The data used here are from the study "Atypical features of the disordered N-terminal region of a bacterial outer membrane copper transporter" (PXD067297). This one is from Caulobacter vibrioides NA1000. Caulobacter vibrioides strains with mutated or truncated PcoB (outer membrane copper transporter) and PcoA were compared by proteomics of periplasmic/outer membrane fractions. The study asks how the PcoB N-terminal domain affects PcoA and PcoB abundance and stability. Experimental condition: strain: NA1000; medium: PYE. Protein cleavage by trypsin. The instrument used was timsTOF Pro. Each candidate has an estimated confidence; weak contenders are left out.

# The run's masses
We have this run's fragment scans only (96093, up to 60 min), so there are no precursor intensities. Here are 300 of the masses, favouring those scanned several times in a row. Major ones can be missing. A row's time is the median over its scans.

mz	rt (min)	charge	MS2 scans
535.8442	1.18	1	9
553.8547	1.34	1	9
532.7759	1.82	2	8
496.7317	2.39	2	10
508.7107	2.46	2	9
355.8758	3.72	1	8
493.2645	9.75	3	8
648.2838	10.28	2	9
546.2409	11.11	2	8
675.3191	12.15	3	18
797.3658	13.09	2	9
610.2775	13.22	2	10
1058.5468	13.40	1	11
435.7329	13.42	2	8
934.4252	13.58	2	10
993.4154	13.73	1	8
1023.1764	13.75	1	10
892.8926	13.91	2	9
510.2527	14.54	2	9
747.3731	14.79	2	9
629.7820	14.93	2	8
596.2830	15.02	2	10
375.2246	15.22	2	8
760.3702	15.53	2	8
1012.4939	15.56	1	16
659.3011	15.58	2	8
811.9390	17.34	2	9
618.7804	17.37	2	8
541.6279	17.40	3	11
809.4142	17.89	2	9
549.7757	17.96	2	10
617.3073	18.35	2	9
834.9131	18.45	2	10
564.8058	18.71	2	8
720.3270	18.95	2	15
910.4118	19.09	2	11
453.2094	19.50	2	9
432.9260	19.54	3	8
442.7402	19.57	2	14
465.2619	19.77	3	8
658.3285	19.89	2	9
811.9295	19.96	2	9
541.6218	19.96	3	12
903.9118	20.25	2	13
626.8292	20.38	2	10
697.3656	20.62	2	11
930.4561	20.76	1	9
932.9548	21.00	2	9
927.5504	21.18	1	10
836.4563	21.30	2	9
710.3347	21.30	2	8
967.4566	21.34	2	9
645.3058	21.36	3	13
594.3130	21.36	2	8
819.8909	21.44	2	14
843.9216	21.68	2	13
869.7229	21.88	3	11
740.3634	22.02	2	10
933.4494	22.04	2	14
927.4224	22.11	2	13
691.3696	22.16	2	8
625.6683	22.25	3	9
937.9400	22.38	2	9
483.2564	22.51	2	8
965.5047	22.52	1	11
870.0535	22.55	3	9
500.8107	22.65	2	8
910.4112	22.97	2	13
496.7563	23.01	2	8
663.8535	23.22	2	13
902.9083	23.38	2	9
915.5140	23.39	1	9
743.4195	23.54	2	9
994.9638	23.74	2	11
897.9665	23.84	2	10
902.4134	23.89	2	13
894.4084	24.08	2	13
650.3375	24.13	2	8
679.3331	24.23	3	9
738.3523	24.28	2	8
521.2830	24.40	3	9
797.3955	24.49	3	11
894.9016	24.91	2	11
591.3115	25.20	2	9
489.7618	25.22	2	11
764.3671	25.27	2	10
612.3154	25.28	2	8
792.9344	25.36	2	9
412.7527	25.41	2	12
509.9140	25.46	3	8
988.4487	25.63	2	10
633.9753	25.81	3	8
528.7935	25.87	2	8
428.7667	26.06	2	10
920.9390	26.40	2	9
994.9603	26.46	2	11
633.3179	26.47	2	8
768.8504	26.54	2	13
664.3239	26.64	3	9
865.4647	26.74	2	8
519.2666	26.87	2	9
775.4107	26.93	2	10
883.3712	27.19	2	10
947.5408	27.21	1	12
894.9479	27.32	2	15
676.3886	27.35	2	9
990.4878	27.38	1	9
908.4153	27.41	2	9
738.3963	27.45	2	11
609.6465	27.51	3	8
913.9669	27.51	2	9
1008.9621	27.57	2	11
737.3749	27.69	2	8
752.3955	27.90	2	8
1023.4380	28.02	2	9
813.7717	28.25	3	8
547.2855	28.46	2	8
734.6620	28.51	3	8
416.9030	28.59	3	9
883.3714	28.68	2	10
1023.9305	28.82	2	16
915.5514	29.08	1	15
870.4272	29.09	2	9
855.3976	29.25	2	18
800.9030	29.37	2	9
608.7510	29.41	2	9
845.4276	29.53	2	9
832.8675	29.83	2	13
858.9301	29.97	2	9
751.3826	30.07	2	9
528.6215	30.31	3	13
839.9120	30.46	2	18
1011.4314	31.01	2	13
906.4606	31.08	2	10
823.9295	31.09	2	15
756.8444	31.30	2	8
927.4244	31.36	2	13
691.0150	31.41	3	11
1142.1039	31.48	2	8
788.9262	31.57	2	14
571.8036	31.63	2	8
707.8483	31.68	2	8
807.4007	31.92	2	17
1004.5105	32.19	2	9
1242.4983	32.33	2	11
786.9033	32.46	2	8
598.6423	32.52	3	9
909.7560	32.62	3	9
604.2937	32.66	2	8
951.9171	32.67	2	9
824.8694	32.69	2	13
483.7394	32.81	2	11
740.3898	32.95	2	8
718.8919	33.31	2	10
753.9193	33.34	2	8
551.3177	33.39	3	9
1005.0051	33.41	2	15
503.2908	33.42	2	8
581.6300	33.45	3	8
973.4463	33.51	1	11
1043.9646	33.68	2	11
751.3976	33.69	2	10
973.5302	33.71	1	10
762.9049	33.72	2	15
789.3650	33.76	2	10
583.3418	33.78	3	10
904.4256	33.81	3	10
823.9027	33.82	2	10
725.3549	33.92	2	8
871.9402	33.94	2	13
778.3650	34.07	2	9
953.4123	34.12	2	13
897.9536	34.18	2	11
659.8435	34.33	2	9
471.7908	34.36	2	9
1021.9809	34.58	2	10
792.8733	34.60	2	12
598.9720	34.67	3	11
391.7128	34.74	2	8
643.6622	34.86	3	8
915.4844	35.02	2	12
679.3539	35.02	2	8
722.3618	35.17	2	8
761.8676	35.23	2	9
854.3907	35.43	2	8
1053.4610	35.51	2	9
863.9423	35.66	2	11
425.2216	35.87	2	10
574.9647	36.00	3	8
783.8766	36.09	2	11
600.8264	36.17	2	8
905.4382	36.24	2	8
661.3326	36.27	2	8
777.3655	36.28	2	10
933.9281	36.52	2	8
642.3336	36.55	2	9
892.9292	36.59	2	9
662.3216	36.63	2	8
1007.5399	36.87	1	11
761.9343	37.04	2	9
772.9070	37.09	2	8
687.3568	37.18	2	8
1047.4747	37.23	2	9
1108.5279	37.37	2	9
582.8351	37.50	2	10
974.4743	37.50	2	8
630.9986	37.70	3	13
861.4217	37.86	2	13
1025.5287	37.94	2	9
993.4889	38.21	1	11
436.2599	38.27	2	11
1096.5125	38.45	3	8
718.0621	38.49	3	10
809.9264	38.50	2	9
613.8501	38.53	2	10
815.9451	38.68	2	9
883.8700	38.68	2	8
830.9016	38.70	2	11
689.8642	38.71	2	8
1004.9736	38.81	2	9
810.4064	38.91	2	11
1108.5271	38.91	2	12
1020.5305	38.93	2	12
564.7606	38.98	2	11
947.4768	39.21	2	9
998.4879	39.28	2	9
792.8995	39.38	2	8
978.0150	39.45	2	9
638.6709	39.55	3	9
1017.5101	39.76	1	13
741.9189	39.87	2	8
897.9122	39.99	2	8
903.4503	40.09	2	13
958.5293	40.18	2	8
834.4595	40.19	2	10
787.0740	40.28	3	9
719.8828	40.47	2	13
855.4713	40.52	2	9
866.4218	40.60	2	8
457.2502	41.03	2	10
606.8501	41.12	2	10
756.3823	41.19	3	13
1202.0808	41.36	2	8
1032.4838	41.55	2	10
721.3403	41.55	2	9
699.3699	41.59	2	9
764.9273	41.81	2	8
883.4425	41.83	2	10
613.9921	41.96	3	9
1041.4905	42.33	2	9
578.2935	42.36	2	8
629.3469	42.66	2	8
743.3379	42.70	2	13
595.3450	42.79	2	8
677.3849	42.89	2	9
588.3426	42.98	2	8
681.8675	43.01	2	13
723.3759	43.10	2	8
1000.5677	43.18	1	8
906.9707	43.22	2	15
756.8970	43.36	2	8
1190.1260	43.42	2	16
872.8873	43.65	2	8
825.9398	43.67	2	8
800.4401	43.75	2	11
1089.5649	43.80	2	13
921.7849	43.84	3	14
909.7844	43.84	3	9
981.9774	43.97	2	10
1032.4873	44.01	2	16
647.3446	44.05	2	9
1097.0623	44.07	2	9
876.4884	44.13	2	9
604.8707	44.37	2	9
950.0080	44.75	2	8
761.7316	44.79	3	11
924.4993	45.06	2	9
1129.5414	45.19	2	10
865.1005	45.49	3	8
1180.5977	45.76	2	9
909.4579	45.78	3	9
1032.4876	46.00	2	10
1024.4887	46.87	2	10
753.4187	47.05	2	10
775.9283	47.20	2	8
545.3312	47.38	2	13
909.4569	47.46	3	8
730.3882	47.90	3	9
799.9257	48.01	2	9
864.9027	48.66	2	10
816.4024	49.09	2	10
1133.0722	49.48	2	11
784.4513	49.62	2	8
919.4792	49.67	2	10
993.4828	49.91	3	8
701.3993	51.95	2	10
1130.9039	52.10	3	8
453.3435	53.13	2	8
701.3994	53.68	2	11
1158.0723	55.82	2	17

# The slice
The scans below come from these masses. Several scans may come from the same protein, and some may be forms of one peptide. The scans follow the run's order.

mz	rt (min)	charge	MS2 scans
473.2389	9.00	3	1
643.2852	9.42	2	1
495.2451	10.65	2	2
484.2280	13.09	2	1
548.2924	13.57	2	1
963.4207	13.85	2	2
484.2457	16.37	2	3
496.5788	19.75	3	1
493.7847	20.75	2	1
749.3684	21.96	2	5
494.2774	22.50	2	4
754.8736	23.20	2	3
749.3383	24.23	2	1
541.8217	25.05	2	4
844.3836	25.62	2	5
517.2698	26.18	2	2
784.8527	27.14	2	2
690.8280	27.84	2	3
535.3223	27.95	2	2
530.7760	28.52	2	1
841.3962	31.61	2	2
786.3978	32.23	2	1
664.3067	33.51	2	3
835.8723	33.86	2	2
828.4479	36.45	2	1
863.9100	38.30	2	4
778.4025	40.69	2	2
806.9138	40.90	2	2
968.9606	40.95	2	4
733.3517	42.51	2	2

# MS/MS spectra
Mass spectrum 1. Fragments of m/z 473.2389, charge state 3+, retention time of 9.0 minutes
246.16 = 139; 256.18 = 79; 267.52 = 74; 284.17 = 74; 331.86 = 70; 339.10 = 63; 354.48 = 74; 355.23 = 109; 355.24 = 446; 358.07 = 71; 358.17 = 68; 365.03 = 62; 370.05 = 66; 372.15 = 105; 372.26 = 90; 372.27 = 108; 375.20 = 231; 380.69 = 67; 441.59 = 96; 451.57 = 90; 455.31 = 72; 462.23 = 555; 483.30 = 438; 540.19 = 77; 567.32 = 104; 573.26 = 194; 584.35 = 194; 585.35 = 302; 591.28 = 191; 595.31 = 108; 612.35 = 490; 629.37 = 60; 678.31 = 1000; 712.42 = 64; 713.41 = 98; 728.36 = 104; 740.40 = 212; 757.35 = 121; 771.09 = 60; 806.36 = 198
Fragment annotation:
246.16 → y2+
256.18 → b2+
355.24 → b3+
358.17 → y3-NH3+
375.20 → y3+
462.23 → y4+
483.30 → b4+
573.26 → y5-H2O+
584.35 → a5+
591.28 → y5+
595.31 → b5-NH3+
612.35 → b5+
678.31 → y6+
740.40 → b6+
806.36 → y7+
First choice: RVVQEQSESEAR
Posterior probability: 99%
Source protein: Energy-dependent translational throttle protein EttA (ettA, A0A0H3CA59)

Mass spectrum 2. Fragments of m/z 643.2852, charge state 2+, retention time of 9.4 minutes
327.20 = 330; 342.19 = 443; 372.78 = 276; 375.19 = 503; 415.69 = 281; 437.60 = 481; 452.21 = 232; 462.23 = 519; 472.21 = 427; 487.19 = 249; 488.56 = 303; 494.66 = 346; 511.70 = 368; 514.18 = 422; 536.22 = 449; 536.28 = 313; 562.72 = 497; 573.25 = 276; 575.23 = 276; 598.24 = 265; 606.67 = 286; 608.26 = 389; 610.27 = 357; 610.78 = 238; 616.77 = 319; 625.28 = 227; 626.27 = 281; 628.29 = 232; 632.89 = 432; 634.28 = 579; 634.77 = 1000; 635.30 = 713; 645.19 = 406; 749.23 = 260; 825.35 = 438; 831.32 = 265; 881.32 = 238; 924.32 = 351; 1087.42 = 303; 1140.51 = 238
Relative to scan 1, the neutral mass is about 132.14 Da lighter. Shared peaks include that scan's y3+ and y4+. Shifted by that mass: scan 1's b6+ to 608.26 (b5+ here).
Fragment annotation:
327.20 → b3+
375.19 → y3+
462.23 → y4+
573.25 → y5-H2O+
608.26 → b5+
634.28 → prec-H2O++
634.77 → prec-NH3++
1087.42 → y9+
First choice: VVQEQSESEAR, carrying an aluminium ion in place of three protons (+23.958 Da) at an undetermined site
Posterior probability: 90%
Source protein: Energy-dependent translational throttle protein EttA (ettA, A0A0H3CA59)

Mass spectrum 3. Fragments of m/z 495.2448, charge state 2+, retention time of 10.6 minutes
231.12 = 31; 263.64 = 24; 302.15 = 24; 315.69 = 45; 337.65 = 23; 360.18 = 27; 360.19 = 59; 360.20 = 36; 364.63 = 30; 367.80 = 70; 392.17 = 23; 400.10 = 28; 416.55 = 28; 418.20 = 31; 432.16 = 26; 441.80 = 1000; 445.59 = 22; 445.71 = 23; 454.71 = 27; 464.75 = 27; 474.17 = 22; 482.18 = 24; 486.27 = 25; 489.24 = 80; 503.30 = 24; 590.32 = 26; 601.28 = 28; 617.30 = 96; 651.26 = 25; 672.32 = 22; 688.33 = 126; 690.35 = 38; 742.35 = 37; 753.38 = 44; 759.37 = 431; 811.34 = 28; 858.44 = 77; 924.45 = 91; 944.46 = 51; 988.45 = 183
Fragment annotation:
231.12 → b2+
302.15 → b3+
360.20 → y3+
489.24 → y4+
617.30 → y5+
688.33 → y6+
742.35 → y7-NH3+
759.37 → y7+
858.44 → y8+
First choice: MVAAQENAR
Posterior probability: 99%
Source protein: Energy-dependent translational throttle protein EttA (ettA, A0A0H3CA59)

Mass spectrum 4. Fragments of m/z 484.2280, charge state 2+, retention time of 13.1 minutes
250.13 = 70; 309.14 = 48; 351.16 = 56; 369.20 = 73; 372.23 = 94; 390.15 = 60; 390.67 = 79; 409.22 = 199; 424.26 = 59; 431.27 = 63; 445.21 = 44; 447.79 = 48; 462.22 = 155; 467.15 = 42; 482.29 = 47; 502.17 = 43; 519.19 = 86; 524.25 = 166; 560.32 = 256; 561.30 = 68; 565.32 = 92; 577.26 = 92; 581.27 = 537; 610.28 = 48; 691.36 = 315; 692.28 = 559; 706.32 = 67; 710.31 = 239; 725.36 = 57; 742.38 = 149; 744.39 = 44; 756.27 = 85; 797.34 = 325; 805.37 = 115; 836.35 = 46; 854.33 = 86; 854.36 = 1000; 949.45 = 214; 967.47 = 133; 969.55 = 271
Fragment annotation:
409.22 → y3+
524.25 → y4+
581.27 → y5+
710.31 → y6+
797.34 → y7+
836.35 → y8-H2O+
854.36 → y8+
First choice: LGSEGDYAR
Posterior probability: 99%
Source protein: Polyphosphate kinase (ppk1, A0A0H3C7E3)

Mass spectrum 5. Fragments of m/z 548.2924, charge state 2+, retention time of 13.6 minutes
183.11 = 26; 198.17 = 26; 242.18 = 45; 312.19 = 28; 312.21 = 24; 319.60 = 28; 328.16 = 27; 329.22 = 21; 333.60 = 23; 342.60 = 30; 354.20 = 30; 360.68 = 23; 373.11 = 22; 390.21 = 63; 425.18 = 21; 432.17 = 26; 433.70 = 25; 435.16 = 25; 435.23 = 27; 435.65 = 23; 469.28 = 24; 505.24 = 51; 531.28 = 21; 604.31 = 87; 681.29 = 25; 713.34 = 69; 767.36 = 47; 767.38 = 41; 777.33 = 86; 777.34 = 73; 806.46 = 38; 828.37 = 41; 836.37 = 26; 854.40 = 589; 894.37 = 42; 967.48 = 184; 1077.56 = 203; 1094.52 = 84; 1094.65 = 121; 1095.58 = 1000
Fragment annotation:
242.18 → b2+
312.19 → b3-NH3+
329.22 → b3+
390.21 → y3+
505.24 → y4+
604.31 → y5+
767.36 → y6+
836.37 → y7-H2O+
854.40 → y7+
967.48 → y8+
1095.58 → prec+
First choice: KLSYVDQSR
Posterior probability: 99%
Source protein: Energy-dependent translational throttle protein EttA (ettA, A0A0H3CA59)

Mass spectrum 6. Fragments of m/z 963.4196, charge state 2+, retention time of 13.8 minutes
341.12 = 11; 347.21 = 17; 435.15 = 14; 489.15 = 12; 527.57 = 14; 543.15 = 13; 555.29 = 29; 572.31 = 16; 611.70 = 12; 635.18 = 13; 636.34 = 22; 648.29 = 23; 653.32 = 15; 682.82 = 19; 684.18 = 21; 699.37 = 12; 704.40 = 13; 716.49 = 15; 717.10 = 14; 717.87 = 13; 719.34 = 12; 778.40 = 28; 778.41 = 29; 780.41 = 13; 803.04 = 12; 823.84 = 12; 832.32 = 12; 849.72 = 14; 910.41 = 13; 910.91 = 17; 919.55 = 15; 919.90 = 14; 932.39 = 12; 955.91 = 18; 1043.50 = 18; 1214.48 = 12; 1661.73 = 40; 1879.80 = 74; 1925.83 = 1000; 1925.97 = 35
Fragment annotation:
347.21 → y3+
555.29 → y5-NH3+
572.31 → y5+
682.82 → y12++
832.32 → b14-NH3++
1043.50 → y9+
1661.73 → y14+
1925.83 → prec+
First choice: TYC[Carbamidomethyl]HYGTGNYHPQTAR
Posterior probability: 90%
Source protein: Polyphosphate kinase (ppk1, A0A0H3C7E3)

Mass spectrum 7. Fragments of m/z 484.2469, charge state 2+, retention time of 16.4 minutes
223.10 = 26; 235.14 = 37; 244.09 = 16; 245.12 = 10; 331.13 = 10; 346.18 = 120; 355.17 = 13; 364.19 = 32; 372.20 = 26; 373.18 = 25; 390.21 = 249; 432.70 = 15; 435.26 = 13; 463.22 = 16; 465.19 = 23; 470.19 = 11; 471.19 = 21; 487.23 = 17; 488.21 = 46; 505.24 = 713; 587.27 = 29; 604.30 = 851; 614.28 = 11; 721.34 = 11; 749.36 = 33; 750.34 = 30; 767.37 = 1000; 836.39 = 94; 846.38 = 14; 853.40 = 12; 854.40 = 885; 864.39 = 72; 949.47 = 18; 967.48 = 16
Against scan 5, the neutral mass is about 128.09 Da lighter. The peaks in common include that scan's y3+, y4+, y5+, y6+ and y7+.
Fragment annotation:
244.09 → internal-DQ
245.12 → y2-NH3+
331.13 → internal-DQS
346.18 → b3-H2O+
364.19 → b3+
372.20 → y3-H2O+
373.18 → y3-NH3+
390.21 → y3+
465.19 → internal-SYVD
487.23 → y4-H2O+
488.21 → y4-NH3+
505.24 → y4+
587.27 → y5-NH3+
604.30 → y5+
749.36 → y6-H2O+
750.34 → y6-NH3+
767.37 → y6+
836.39 → y7-H2O+
854.40 → y7+
967.48 → prec+
First choice: LSYVDQSR
Posterior probability: 99%
Source protein: Energy-dependent translational throttle protein EttA (ettA, A0A0H3CA59)

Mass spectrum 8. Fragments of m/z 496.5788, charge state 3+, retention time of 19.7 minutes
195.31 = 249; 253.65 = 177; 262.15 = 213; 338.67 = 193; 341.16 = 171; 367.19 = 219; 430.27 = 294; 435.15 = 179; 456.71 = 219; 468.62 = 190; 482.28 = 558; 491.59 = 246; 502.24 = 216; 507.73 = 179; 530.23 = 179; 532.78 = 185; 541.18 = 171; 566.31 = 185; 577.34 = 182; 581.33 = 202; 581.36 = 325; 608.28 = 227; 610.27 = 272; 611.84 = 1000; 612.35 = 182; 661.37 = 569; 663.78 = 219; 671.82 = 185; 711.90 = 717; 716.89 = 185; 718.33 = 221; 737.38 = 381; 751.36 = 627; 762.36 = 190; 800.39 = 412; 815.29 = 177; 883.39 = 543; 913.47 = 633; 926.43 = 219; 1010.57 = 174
Fragment annotation:
430.27 → y4+
577.34 → y5+
737.38 → y6+
751.36 → b7+
First choice: IRDHGGDC[Carbamidomethyl]FAAIR
Posterior probability: 90%
Source protein: Polyphosphate kinase (ppk1, A0A0H3C7E3)

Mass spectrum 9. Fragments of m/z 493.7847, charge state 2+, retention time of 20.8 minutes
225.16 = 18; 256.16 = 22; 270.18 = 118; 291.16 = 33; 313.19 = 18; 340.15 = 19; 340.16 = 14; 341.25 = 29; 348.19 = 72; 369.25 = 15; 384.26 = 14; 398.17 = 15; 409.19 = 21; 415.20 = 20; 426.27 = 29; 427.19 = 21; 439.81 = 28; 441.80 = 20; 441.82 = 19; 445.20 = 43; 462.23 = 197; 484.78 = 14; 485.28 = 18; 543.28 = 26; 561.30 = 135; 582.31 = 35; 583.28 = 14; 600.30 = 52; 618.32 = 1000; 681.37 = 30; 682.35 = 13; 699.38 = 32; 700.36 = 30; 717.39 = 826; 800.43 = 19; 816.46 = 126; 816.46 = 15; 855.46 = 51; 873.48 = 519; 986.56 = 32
Fragment annotation:
256.16 → internal-GVV
270.18 → b3+
291.16 → y3+
313.19 → internal-GVVG
341.25 → a4+
348.19 → y4+
369.25 → b4+
426.27 → b5+
445.20 → y5-NH3+
462.23 → y5+
484.78 → prec-H2O++
561.30 → y6+
600.30 → y7-H2O+
618.32 → y7+
699.38 → y8-H2O+
700.36 → y8-NH3+
717.39 → y8+
816.46 → y9+
855.46 → y10-H2O+
873.48 → y10+
986.56 → prec+
First choice: IGVVGVNGSGK
Posterior probability: 99%
Source protein: Energy-dependent translational throttle protein EttA (ettA, A0A0H3CA59)

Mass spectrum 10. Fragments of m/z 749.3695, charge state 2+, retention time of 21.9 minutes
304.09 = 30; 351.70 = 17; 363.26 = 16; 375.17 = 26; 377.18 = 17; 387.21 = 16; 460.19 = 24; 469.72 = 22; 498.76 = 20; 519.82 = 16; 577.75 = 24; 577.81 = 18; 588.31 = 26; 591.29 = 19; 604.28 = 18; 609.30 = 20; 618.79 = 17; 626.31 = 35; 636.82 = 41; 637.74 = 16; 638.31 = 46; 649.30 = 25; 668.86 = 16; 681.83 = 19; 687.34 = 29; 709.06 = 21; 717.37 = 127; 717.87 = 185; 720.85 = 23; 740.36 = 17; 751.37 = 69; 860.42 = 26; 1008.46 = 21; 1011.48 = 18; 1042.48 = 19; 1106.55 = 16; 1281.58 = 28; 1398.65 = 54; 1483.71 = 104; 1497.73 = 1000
Fragment annotation:
375.17 → b4+
626.31 → y12++
638.31 → y6+
717.37 → prec-CH4SO++
717.87 → prec-CH4SO++ isotope
740.36 → prec-H2O++
860.42 → b8+
1106.55 → y10-NH3+
1398.65 → y13+
1497.73 → prec+
First choice: VM[Oxidation]AGLDKEFSGEAK
Posterior probability: 90%
Source protein: Energy-dependent translational throttle protein EttA (ettA, A0A0H3CA59)

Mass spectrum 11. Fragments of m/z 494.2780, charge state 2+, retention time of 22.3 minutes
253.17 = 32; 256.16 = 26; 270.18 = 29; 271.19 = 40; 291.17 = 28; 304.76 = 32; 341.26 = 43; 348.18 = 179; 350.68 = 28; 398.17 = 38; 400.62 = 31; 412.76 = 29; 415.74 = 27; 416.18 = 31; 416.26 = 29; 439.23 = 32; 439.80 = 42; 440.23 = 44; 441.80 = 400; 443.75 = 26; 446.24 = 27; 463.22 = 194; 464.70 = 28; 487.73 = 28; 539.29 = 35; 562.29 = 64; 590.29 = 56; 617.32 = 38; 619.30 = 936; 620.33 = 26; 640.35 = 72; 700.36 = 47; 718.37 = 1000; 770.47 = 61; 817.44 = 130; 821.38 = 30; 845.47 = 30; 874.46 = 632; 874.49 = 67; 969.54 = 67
Compared with scan 9, the neutral mass is about 0.99 Da heavier. Shared peaks include scan 9's b3+, y3+ and y4+. Shifted by that mass: scan 9's y5+ to 463.22, y6+ to 562.29, y7+ to 619.30, y8+ to 718.37, y9+ to 817.44.
Fragment annotation:
256.16 → internal-GVV
270.18 → b3+
291.17 → y3+
348.18 → y4+
463.22 → y5+
562.29 → y6+
619.30 → y7+
700.36 → y8-H2O+
718.37 → y8+
817.44 → y9+
874.46 → y10+
First choice: IGVVGVN[Deamidated]GSGK
Posterior probability: 99%
Source protein: Energy-dependent translational throttle protein EttA (ettA, A0A0H3CA59)

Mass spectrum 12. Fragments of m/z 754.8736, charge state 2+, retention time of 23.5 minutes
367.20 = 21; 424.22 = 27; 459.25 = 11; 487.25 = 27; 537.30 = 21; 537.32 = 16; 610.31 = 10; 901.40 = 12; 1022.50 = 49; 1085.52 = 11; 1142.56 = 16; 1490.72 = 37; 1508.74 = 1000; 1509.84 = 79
Fragment annotation:
367.20 → y3+
424.22 → y4+
459.25 → a5+
487.25 → b5+
537.30 → y5+
901.40 → b9+
1022.50 → y10+
1085.52 → b11+
1142.56 → b12+
1508.74 → prec+
First choice: KATGEPDAMAIGYGK
Posterior probability: 90%
Source protein: Acetyl-coenzyme A carboxylase carboxyl transferase subunit beta (accD, B8H660)

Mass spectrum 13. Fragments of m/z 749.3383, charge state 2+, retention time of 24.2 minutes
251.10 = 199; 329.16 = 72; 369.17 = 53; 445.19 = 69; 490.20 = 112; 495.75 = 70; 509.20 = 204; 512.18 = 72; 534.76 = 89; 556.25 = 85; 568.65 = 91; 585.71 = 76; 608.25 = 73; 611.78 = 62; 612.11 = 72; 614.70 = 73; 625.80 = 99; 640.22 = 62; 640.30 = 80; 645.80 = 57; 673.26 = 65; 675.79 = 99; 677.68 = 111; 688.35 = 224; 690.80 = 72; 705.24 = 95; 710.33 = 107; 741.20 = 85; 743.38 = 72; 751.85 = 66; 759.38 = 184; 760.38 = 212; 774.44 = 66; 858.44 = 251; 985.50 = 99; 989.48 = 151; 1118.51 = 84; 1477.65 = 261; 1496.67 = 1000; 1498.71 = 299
Against scan 3, this peptide measures about 508.19 Da heavier. Shared peaks include scan 3's y6+, y7+ and y8+.
Fragment annotation:
251.10 → b2+
509.20 → b4+
640.22 → b5+
688.35 → y6+
759.38 → y7+
858.44 → y8+
989.48 → y9+
1118.51 → y10+
First choice: SYEEMVAAQENAR
Posterior probability: 99%
Source protein: Energy-dependent translational throttle protein EttA (ettA, A0A0H3CA59)

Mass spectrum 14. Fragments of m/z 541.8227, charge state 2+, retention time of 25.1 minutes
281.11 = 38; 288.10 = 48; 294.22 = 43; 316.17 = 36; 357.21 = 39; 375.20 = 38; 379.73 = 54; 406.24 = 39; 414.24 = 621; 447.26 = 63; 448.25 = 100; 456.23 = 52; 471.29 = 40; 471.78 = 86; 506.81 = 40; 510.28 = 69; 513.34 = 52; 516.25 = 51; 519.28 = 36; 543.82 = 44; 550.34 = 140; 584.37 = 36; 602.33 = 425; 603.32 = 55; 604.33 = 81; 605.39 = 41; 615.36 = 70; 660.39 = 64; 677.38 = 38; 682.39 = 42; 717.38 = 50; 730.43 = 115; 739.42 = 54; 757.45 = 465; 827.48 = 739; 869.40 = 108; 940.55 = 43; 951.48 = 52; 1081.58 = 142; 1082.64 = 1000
Fragment annotation:
414.24 → y7++
550.34 → internal-PKPNL
602.33 → y5+
730.43 → y6+
827.48 → y7+
1082.64 → prec+
First choice: AAIPKPNLMK
Posterior probability: 90%
Source protein: Uncharacterized protein (CCNA_01125, A0A0H3C8Q0)

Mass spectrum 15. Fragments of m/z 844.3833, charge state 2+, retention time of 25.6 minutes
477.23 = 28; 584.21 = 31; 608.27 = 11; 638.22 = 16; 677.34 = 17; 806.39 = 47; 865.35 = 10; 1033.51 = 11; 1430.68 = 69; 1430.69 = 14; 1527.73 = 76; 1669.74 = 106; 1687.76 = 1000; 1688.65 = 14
Fragment annotation:
477.23 → y5+
584.21 → b5+
638.22 → b6-NH3+
677.34 → y7+
806.39 → y8+
865.35 → b8-NH3+
1033.51 → y10+
1430.68 → y14+
1527.73 → y15+
1687.76 → prec+
First choice: C[Carbamidomethyl]PPNDANIESLSGGEK
Posterior probability: 90%
Source protein: Energy-dependent translational throttle protein EttA (ettA, A0A0H3CA59)

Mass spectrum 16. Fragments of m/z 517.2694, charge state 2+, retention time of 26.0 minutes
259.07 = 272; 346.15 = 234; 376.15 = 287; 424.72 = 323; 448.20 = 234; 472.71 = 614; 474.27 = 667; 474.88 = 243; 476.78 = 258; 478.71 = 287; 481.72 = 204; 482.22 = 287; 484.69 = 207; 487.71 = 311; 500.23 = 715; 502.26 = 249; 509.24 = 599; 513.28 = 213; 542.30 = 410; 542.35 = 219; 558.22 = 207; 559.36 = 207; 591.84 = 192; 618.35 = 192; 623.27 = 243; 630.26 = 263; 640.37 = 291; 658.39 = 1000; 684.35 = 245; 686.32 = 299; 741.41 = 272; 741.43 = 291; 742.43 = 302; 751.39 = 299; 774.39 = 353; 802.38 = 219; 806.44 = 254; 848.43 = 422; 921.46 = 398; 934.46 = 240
Fragment annotation:
376.15 → b3+
474.27 → y4+
640.37 → y6-H2O+
658.39 → y6+
741.43 → y7-CH4SO+
934.46 → y8+
First choice: VEM[Oxidation]AIDALR
Posterior probability: 90%
Source protein: Energy-dependent translational throttle protein EttA (ettA, A0A0H3CA59)

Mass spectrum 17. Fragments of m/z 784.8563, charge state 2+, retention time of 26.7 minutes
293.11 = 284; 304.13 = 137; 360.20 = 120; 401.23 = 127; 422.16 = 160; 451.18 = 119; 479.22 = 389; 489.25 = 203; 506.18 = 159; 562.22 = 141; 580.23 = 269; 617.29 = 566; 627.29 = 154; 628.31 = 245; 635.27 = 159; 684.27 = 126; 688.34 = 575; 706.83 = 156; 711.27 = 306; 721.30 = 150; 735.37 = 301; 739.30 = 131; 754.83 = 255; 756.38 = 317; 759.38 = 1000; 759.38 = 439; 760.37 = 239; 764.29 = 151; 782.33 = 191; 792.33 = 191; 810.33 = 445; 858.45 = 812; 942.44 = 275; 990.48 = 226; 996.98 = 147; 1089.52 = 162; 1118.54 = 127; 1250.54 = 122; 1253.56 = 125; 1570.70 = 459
Against scan 13, this peptide measures about 71.04 Da heavier. Shared peaks include that scan's y6+, y7+ and y8+. Moved by the same mass: that scan's b4+ to 580.23 (b5+ here), b5+ to 711.27 (b6+ here).
Fragment annotation:
293.11 → internal-YE
304.13 → b3-H2O+
360.20 → y3+
422.16 → internal-YEE
451.18 → b4+
489.25 → y4+
562.22 → b5-H2O+
580.23 → b5+
617.29 → y5+
688.34 → y6+
711.27 → b6+
759.38 → y7+
792.33 → b7-H2O+
810.33 → b7+
858.45 → y8+
1118.54 → y10+
First choice: ASYEEMVAAQENAR
Posterior probability: 99%
Source protein: Energy-dependent translational throttle protein EttA (ettA, A0A0H3CA59)

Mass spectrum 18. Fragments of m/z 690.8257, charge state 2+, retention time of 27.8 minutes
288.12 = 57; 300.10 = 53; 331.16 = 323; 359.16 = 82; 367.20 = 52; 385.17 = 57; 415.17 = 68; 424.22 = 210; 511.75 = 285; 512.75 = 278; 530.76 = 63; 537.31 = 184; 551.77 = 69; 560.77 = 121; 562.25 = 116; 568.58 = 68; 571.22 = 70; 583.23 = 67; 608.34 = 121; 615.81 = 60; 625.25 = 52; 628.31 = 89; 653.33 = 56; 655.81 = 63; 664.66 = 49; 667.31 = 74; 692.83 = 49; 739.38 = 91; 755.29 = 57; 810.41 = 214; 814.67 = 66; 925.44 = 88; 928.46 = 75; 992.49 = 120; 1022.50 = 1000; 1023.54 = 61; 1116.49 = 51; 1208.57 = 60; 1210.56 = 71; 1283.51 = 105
Against scan 12, this peptide measures about 128.10 Da lighter. Shared peaks include that scan's y3+, y4+, y5+ and y10+. Shifted by that mass: scan 12's b5+ to 359.16 (b4+ here).
Fragment annotation:
288.12 → internal-TGE
331.16 → a4+
359.16 → b4+
367.20 → y3+
415.17 → internal-PDAM
424.22 → y4+
511.75 → y10++
537.31 → y5+
608.34 → y6+
739.38 → y7+
755.29 → b8-H2O+
810.41 → y8+
925.44 → y9+
1022.50 → y10+
1208.57 → y12+
First choice: ATGEPDAMAIGYGK
Posterior probability: 99%
Source protein: Acetyl-coenzyme A carboxylase carboxyl transferase subunit beta (accD, B8H660)

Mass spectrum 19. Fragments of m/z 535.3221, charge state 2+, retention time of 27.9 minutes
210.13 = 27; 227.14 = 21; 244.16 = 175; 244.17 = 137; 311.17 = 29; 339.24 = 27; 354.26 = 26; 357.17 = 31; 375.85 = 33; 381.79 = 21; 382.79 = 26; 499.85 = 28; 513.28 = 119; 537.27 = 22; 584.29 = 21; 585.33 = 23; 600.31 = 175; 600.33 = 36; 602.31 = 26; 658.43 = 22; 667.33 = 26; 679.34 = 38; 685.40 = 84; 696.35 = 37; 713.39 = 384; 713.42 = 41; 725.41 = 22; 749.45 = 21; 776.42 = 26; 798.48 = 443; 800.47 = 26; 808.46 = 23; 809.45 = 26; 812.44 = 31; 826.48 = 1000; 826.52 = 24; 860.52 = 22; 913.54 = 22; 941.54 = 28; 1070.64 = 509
Fragment annotation:
227.14 → y2-NH3+
339.24 → y3-H2O+
513.28 → b5+
600.31 → b6+
685.40 → a7+
713.39 → b7+
798.48 → a8+
809.45 → b8-NH3+
826.48 → b8+
913.54 → y9+
First choice: RLGADSLIPK
Posterior probability: 99%
Source protein: Energy-dependent translational throttle protein EttA (ettA, A0A0H3CA59)

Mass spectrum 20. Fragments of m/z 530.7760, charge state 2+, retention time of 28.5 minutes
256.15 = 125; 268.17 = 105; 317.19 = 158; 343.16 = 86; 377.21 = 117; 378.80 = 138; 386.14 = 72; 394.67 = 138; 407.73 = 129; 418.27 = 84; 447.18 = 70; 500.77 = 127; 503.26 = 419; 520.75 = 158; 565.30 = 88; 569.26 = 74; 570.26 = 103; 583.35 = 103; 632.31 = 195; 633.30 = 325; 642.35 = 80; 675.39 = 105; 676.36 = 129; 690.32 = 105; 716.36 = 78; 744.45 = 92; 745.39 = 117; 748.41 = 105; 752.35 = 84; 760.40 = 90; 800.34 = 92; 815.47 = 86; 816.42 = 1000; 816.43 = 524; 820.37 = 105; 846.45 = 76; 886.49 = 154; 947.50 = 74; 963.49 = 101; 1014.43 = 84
Fragment annotation:
317.19 → y3+
503.26 → y5+
632.31 → y6+
745.39 → y7+
816.42 → y8+
First choice: MIALEADAAR
Posterior probability: 99%
Source protein: Polyphosphate kinase (ppk1, A0A0H3C7E3)

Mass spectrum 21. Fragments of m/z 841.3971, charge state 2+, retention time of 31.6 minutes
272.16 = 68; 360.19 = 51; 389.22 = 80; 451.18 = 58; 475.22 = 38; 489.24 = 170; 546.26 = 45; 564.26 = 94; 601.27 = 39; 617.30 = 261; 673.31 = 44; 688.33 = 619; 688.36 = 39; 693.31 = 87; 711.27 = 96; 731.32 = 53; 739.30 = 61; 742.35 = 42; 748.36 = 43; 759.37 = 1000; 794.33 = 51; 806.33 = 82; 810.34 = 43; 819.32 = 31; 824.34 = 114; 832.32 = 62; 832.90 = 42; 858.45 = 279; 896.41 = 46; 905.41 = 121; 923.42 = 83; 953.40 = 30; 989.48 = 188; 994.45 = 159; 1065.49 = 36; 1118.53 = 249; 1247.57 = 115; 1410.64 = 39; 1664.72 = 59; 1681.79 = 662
Compared with scan 17, the neutral mass is about 113.08 Da heavier. The peaks in common include that scan's y3+, y4+, y5+, y6+, y7+, y8+ and y10+. Shifted by that mass: that scan's b4+ to 564.26 (b5+ here), b5+ to 693.31 (b6+ here), b6+ to 824.34 (b7+ here), b7+ to 923.42 (b8+ here).
Fragment annotation:
272.16 → b3+
360.19 → y3+
451.18 → internal-ASYE
489.24 → y4+
546.26 → b5-H2O+
564.26 → b5+
617.30 → y5+
688.33 → y6+
693.31 → b6+
742.35 → y7-NH3+
759.37 → y7+
806.33 → b7-H2O+
824.34 → b7+
858.45 → y8+
905.41 → b8-H2O+
923.42 → b8+
989.48 → y9+
994.45 → b9+
1065.49 → b10+
1118.53 → y10+
1247.57 → y11+
1410.64 → y12+
1681.79 → prec+
First choice: LASYEEMVAAQENAR
Posterior probability: 99%
Source protein: Energy-dependent translational throttle protein EttA (ettA, A0A0H3CA59)

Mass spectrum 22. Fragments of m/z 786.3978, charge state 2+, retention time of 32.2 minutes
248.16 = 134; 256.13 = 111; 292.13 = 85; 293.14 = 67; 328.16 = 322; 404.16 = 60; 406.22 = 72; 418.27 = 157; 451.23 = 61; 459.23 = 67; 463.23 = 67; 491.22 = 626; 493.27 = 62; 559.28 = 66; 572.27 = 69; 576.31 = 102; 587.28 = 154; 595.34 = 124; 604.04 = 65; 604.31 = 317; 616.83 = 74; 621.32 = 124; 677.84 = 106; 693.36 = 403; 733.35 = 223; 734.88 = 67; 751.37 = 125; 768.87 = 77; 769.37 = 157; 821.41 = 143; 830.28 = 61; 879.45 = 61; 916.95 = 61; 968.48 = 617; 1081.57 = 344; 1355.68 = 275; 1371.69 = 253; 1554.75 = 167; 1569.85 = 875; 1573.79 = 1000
Fragment annotation:
248.16 → y2+
328.16 → b3+
404.16 → internal-QM[Oxidation]Q
463.23 → a4+
491.22 → b4+
576.31 → a5+
587.28 → b5-NH3+
604.31 → b5+
677.84 → y11-H2O++
693.36 → y6+
751.37 → b6+
821.41 → y7+
968.48 → y8+
1081.57 → y9+
1355.68 → y11-NH3+
First choice: AQQYIFQM[Oxidation]QGLTK
Posterior probability: 99%
Source protein: Energy-dependent translational throttle protein EttA (ettA, A0A0H3CA59)

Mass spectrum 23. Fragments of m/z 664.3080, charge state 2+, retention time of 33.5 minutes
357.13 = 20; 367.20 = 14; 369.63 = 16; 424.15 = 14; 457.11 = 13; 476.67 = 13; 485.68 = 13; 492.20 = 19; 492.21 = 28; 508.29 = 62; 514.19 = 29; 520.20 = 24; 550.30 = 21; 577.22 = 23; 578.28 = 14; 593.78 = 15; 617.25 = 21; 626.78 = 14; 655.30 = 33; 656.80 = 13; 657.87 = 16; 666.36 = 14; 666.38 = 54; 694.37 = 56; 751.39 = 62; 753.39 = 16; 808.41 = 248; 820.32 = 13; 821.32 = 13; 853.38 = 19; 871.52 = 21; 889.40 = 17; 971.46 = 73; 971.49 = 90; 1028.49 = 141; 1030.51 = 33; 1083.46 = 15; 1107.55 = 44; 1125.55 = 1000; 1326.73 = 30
Fragment annotation:
357.13 → b4+
508.29 → y4+
520.20 → b5+
577.22 → b6+
655.30 → prec-H2O++
694.37 → y5+
751.39 → y6+
808.41 → y7+
820.32 → b8+
821.32 → b8+ isotope
971.46 → y8+
1028.49 → y9+
1125.55 → y10+
First choice: SDPGYGGWAYVR
Posterior probability: 99%
Source protein: Uncharacterized protein (CCNA_01125, A0A0H3C8Q0)

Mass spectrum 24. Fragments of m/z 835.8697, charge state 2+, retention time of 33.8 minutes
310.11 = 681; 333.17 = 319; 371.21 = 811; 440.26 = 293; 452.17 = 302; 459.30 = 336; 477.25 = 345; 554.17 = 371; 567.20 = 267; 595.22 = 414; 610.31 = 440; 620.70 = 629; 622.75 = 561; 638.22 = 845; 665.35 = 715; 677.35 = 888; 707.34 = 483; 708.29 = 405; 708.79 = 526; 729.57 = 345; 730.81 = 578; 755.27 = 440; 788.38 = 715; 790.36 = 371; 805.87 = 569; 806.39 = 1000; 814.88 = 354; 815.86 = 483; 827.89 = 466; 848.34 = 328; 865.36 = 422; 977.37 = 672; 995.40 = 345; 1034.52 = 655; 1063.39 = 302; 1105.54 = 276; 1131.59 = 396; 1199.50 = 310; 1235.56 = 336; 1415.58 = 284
Fragment annotation:
310.11 → internal-PN[Ammonia-loss]D
333.17 → y3+
452.17 → b4+
567.20 → b5+
638.22 → b6+
677.35 → y7+
707.34 → y14++
788.38 → y8-H2O+
806.39 → y8+
848.34 → b8-NH3+
865.36 → b8+
977.37 → b9-NH3+
First choice: C[Carbamidomethyl]PPN[Ammonia-loss]DANIESLSGGEK
Posterior probability: 35%
Lower-ranked matches: another sequence or form - 65%
Source protein: Energy-dependent translational throttle protein EttA (ettA, A0A0H3CA59), if the peptide is right

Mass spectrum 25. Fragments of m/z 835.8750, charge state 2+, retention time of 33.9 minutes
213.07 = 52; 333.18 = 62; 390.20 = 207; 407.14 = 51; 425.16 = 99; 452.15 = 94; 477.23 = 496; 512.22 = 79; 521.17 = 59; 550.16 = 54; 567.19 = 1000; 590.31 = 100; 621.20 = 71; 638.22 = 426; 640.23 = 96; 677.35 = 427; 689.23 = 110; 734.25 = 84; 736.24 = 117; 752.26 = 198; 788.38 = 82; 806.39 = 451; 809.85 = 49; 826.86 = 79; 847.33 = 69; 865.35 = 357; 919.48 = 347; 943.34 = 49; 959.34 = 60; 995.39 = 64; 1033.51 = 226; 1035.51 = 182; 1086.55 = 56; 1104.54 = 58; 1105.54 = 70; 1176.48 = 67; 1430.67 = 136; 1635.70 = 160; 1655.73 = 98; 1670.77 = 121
Fragment annotation:
333.18 → y3+
390.20 → y4+
452.15 → b4+
477.23 → y5+
550.16 → b5-NH3+
567.19 → b5+
590.31 → y6+
621.20 → b6-NH3+
638.22 → b6+
677.35 → y7+
734.25 → b7-H2O+
752.26 → b7+
788.38 → y8-H2O+
806.39 → y8+
826.86 → prec-H2O++
865.35 → b8+
919.48 → y9+
1033.51 → y10+
1086.55 → y11-H2O+
First choice: C[Carbamidomethyl]PPN[Ammonia-loss]DANIESLSGGEK
Posterior probability: 45%
Lower-ranked matches: another sequence or form - 55%
Source protein: Energy-dependent translational throttle protein EttA (ettA, A0A0H3CA59), if the peptide is right

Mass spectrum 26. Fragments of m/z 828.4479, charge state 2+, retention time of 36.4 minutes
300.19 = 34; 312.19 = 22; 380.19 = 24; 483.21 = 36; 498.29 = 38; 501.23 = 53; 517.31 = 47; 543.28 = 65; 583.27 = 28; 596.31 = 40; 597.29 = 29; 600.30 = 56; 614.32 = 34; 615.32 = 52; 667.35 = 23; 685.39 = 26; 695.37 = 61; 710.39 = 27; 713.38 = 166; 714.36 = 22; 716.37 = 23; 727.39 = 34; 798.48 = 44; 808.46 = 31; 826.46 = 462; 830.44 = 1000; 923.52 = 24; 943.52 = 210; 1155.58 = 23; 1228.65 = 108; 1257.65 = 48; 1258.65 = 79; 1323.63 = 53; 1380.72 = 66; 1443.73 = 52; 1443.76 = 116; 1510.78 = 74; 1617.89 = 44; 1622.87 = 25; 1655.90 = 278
Fragment annotation:
300.19 → b3+
517.31 → y4+
543.28 → b5+
583.27 → b6-NH3+
600.30 → b6+
685.39 → a7+
695.37 → b7-H2O+
713.38 → b7+
808.46 → b8-H2O+
826.46 → b8+
830.44 → y7+
923.52 → b9+
943.52 → y8+
1228.65 → y11+
1380.72 → b13+
1443.73 → y13+
1655.90 → prec+
First choice: VISQDGLIPSEQLTR
Posterior probability: 99%
Source protein: Polyphosphate kinase (ppk1, A0A0H3C7E3)

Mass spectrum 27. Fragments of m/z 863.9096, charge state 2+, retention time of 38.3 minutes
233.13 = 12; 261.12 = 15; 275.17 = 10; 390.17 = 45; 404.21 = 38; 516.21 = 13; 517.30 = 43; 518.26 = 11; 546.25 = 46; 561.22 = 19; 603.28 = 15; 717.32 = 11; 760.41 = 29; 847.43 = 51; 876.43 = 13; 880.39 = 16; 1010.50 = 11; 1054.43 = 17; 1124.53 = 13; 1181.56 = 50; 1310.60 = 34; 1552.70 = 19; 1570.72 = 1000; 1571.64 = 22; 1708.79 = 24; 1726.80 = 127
Fragment annotation:
261.12 → internal-PY
275.17 → y2+
390.17 → internal-PYE
404.21 → y3+
517.30 → y4+
518.26 → a5+
546.25 → b5+
603.28 → b6+
717.32 → b7+
760.41 → y6+
847.43 → y7+
880.39 → b8+
1010.50 → y8+
1124.53 → y9+
1181.56 → y10+
1310.60 → y11+
1552.70 → y13-H2O+
1570.72 → y13+
1726.80 → prec+
First choice: GVPYEGNYSGWLEQK
Posterior probability: 99%
Source protein: Energy-dependent translational throttle protein EttA (ettA, A0A0H3CA59)

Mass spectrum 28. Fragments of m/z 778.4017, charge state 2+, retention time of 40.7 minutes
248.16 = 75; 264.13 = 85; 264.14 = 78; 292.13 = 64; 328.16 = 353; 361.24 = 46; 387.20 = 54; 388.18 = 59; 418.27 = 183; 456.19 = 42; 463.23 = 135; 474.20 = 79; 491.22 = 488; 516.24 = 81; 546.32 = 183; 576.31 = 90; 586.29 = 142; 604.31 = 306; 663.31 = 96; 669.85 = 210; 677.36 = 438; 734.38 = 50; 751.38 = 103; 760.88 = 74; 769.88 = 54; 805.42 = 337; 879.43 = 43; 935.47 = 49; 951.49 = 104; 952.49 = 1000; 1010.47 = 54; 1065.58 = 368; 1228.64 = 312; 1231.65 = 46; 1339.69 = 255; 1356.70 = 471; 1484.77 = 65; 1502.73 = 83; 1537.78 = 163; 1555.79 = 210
Relative to scan 22, this peptide measures about 15.99 Da lighter. Recurring here: scan 22's b3+, b4+, b5+, b6+ and y2+. Moved by the same mass: scan 22's y6+ to 677.36, y7+ to 805.42, y8+ to 952.49, y9+ to 1065.58.
Fragment annotation:
248.16 → y2+
264.13 → internal-QY-CO
292.13 → internal-QY
328.16 → b3+
361.24 → y3+
418.27 → y4+
463.23 → a4+
474.20 → b4-NH3+
491.22 → b4+
546.32 → y5+
576.31 → a5+
604.31 → b5+
669.85 → y11-H2O++
677.36 → y6+
751.38 → b6+
769.88 → prec-NH3++
805.42 → y7+
935.47 → y8-NH3+
952.49 → y8+
1010.47 → b8+
1065.58 → y9+
1228.64 → y10+
1356.70 → y11+
1555.79 → prec+
First choice: AQQYIFQMQGLTK
Posterior probability: 99%
Source protein: Energy-dependent translational throttle protein EttA (ettA, A0A0H3CA59)

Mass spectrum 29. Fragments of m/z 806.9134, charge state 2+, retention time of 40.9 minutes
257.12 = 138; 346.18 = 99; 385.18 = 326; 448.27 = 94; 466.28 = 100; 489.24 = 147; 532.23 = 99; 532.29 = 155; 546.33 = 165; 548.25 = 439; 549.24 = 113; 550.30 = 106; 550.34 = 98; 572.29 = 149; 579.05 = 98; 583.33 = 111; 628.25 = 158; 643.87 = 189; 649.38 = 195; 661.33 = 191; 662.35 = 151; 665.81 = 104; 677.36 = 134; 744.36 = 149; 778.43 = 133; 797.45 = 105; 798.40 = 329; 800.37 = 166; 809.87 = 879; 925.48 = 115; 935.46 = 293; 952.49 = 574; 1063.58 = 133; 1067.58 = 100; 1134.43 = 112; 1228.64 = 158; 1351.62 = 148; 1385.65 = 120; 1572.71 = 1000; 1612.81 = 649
Relative to scan 28, this peptide measures about 57.02 Da heavier. Recurring here: that scan's y5+, y6+, y8+ and y10+. Moved by the same mass: scan 28's b3+ to 385.18, b4+ to 548.25, b5+ to 661.33.
Fragment annotation:
257.12 → b2+
385.18 → b3+
546.33 → y5+
548.25 → b4+
661.33 → b5+
677.36 → y6+
798.40 → prec-NH3++
935.46 → y8-NH3+
952.49 → y8+
1228.64 → y10+
1612.81 → prec+
First choice: [Carbamidomethyl]-AQQYIFQMQGLTK
Posterior probability: 75%
Lower-ranked matches: another sequence or form - 25%
Source protein: Energy-dependent translational throttle protein EttA (ettA, A0A0H3CA59), if the peptide is right

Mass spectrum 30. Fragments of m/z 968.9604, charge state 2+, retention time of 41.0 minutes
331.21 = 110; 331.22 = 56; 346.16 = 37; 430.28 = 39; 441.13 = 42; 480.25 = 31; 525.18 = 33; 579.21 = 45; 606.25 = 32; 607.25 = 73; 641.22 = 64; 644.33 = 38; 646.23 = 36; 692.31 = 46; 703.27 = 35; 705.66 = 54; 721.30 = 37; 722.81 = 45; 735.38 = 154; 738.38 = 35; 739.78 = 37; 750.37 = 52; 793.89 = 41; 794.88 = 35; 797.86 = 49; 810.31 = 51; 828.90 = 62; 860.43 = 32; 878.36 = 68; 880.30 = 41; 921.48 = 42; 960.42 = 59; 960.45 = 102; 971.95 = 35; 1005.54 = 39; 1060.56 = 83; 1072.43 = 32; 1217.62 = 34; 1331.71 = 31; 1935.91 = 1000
Fragment annotation: -
First choice: no peptide assigned

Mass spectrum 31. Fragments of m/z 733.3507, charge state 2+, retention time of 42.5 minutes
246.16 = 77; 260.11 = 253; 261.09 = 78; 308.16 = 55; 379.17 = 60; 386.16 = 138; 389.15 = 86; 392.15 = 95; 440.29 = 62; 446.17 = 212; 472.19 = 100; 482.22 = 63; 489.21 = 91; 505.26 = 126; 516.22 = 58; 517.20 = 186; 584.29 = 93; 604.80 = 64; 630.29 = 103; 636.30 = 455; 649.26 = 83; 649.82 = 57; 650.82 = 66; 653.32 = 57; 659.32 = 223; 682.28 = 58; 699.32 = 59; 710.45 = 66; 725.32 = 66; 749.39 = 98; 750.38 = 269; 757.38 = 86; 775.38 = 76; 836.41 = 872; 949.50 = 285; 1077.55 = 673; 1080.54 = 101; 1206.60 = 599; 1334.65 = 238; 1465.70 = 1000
Fragment annotation:
246.16 → y2+
260.11 → b2+
389.15 → b3+
446.17 → b4+
489.21 → a5+
505.26 → y4+
517.20 → b5+
630.29 → b6+
636.30 → y5+
659.32 → y12-NH3++
699.32 → b7-H2O+
749.39 → y6+
836.41 → y7+
949.50 → y8+
1077.55 → y10+
1206.60 → y11+
1334.65 → y12+
1465.70 → prec+
First choice: MQEGALSLMQMAR
Posterior probability: 99%
Source protein: Acetyl-coenzyme A carboxylase carboxyl transferase subunit beta (accD, B8H660)

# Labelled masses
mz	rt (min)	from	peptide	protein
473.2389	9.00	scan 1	RVVQEQSESEAR	ettA
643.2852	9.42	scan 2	VVQEQSESEAR, carrying an aluminium ion in place of three protons (+23.958 Da) at an undetermined site	ettA
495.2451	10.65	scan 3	MVAAQENAR	ettA
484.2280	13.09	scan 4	LGSEGDYAR	ppk1
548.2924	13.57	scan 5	KLSYVDQSR	ettA
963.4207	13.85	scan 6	TYC[Carbamidomethyl]HYGTGNYHPQTAR	ppk1
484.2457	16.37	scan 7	LSYVDQSR	ettA
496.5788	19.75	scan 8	IRDHGGDC[Carbamidomethyl]FAAIR	ppk1
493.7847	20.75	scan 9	IGVVGVNGSGK	ettA
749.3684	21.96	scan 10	VM[Oxidation]AGLDKEFSGEAK	ettA
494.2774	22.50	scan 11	IGVVGVN[Deamidated]GSGK	ettA
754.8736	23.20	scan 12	KATGEPDAMAIGYGK	accD
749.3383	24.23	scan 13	SYEEMVAAQENAR	ettA
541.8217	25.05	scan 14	AAIPKPNLMK	Uncharacterized protein (A0A0H3C8Q0)
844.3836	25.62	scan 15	C[Carbamidomethyl]PPNDANIESLSGGEK	ettA
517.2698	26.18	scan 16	VEM[Oxidation]AIDALR	ettA
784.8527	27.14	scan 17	ASYEEMVAAQENAR	ettA
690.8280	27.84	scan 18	ATGEPDAMAIGYGK	accD
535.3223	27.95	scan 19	RLGADSLIPK	ettA
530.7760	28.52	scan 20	MIALEADAAR	ppk1
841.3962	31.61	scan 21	LASYEEMVAAQENAR	ettA
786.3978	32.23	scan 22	AQQYIFQM[Oxidation]QGLTK	ettA
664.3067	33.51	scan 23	SDPGYGGWAYVR	Uncharacterized protein (A0A0H3C8Q0)
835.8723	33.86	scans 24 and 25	C[Carbamidomethyl]PPN[Ammonia-loss]DANIESLSGGEK (only a guess)	ettA, if the peptide is right
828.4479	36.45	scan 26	VISQDGLIPSEQLTR	ppk1
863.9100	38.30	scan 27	GVPYEGNYSGWLEQK	ettA
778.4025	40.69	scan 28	AQQYIFQMQGLTK	ettA
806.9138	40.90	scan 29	[Carbamidomethyl]-AQQYIFQMQGLTK (uncertain)	ettA, if the peptide is right
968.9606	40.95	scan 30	unknown	-
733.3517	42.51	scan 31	MQEGALSLMQMAR	accD

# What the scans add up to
- Scans 1, 2, 3, 5, 7, 9, 10, 11, 13, 15, 16, 17, 19, 21, 22, 27 and 28: 15 peptides of Energy-dependent translational throttle protein EttA (ettA, A0A0H3CA59). These scans cover residues 2-14, 36-46, 52-65, 142-166, 235-249, 252-263, 289-303, 387-395 and 537-546 of its 555 residues. Scans 24, 25 and 29 may belong here too.
- Scans 4, 6, 8, 20 and 26: 5 peptides of Polyphosphate kinase (ppk1, A0A0H3C7E3). These scans cover residues 93-107, 350-362, 476-491, 542-551 and 685-693 of its 738 residues.
- Scans 12, 18 and 31: 3 peptides of Acetyl-coenzyme A carboxylase carboxyl transferase subunit beta (accD, B8H660). These scans cover residues 121-135 and 188-200 of its 307 residues.
- Scans 14 and 23: 2 peptides of Uncharacterized protein (CCNA_01125, A0A0H3C8Q0). These scans cover residues 14-25 and 147-156 of its 159 residues.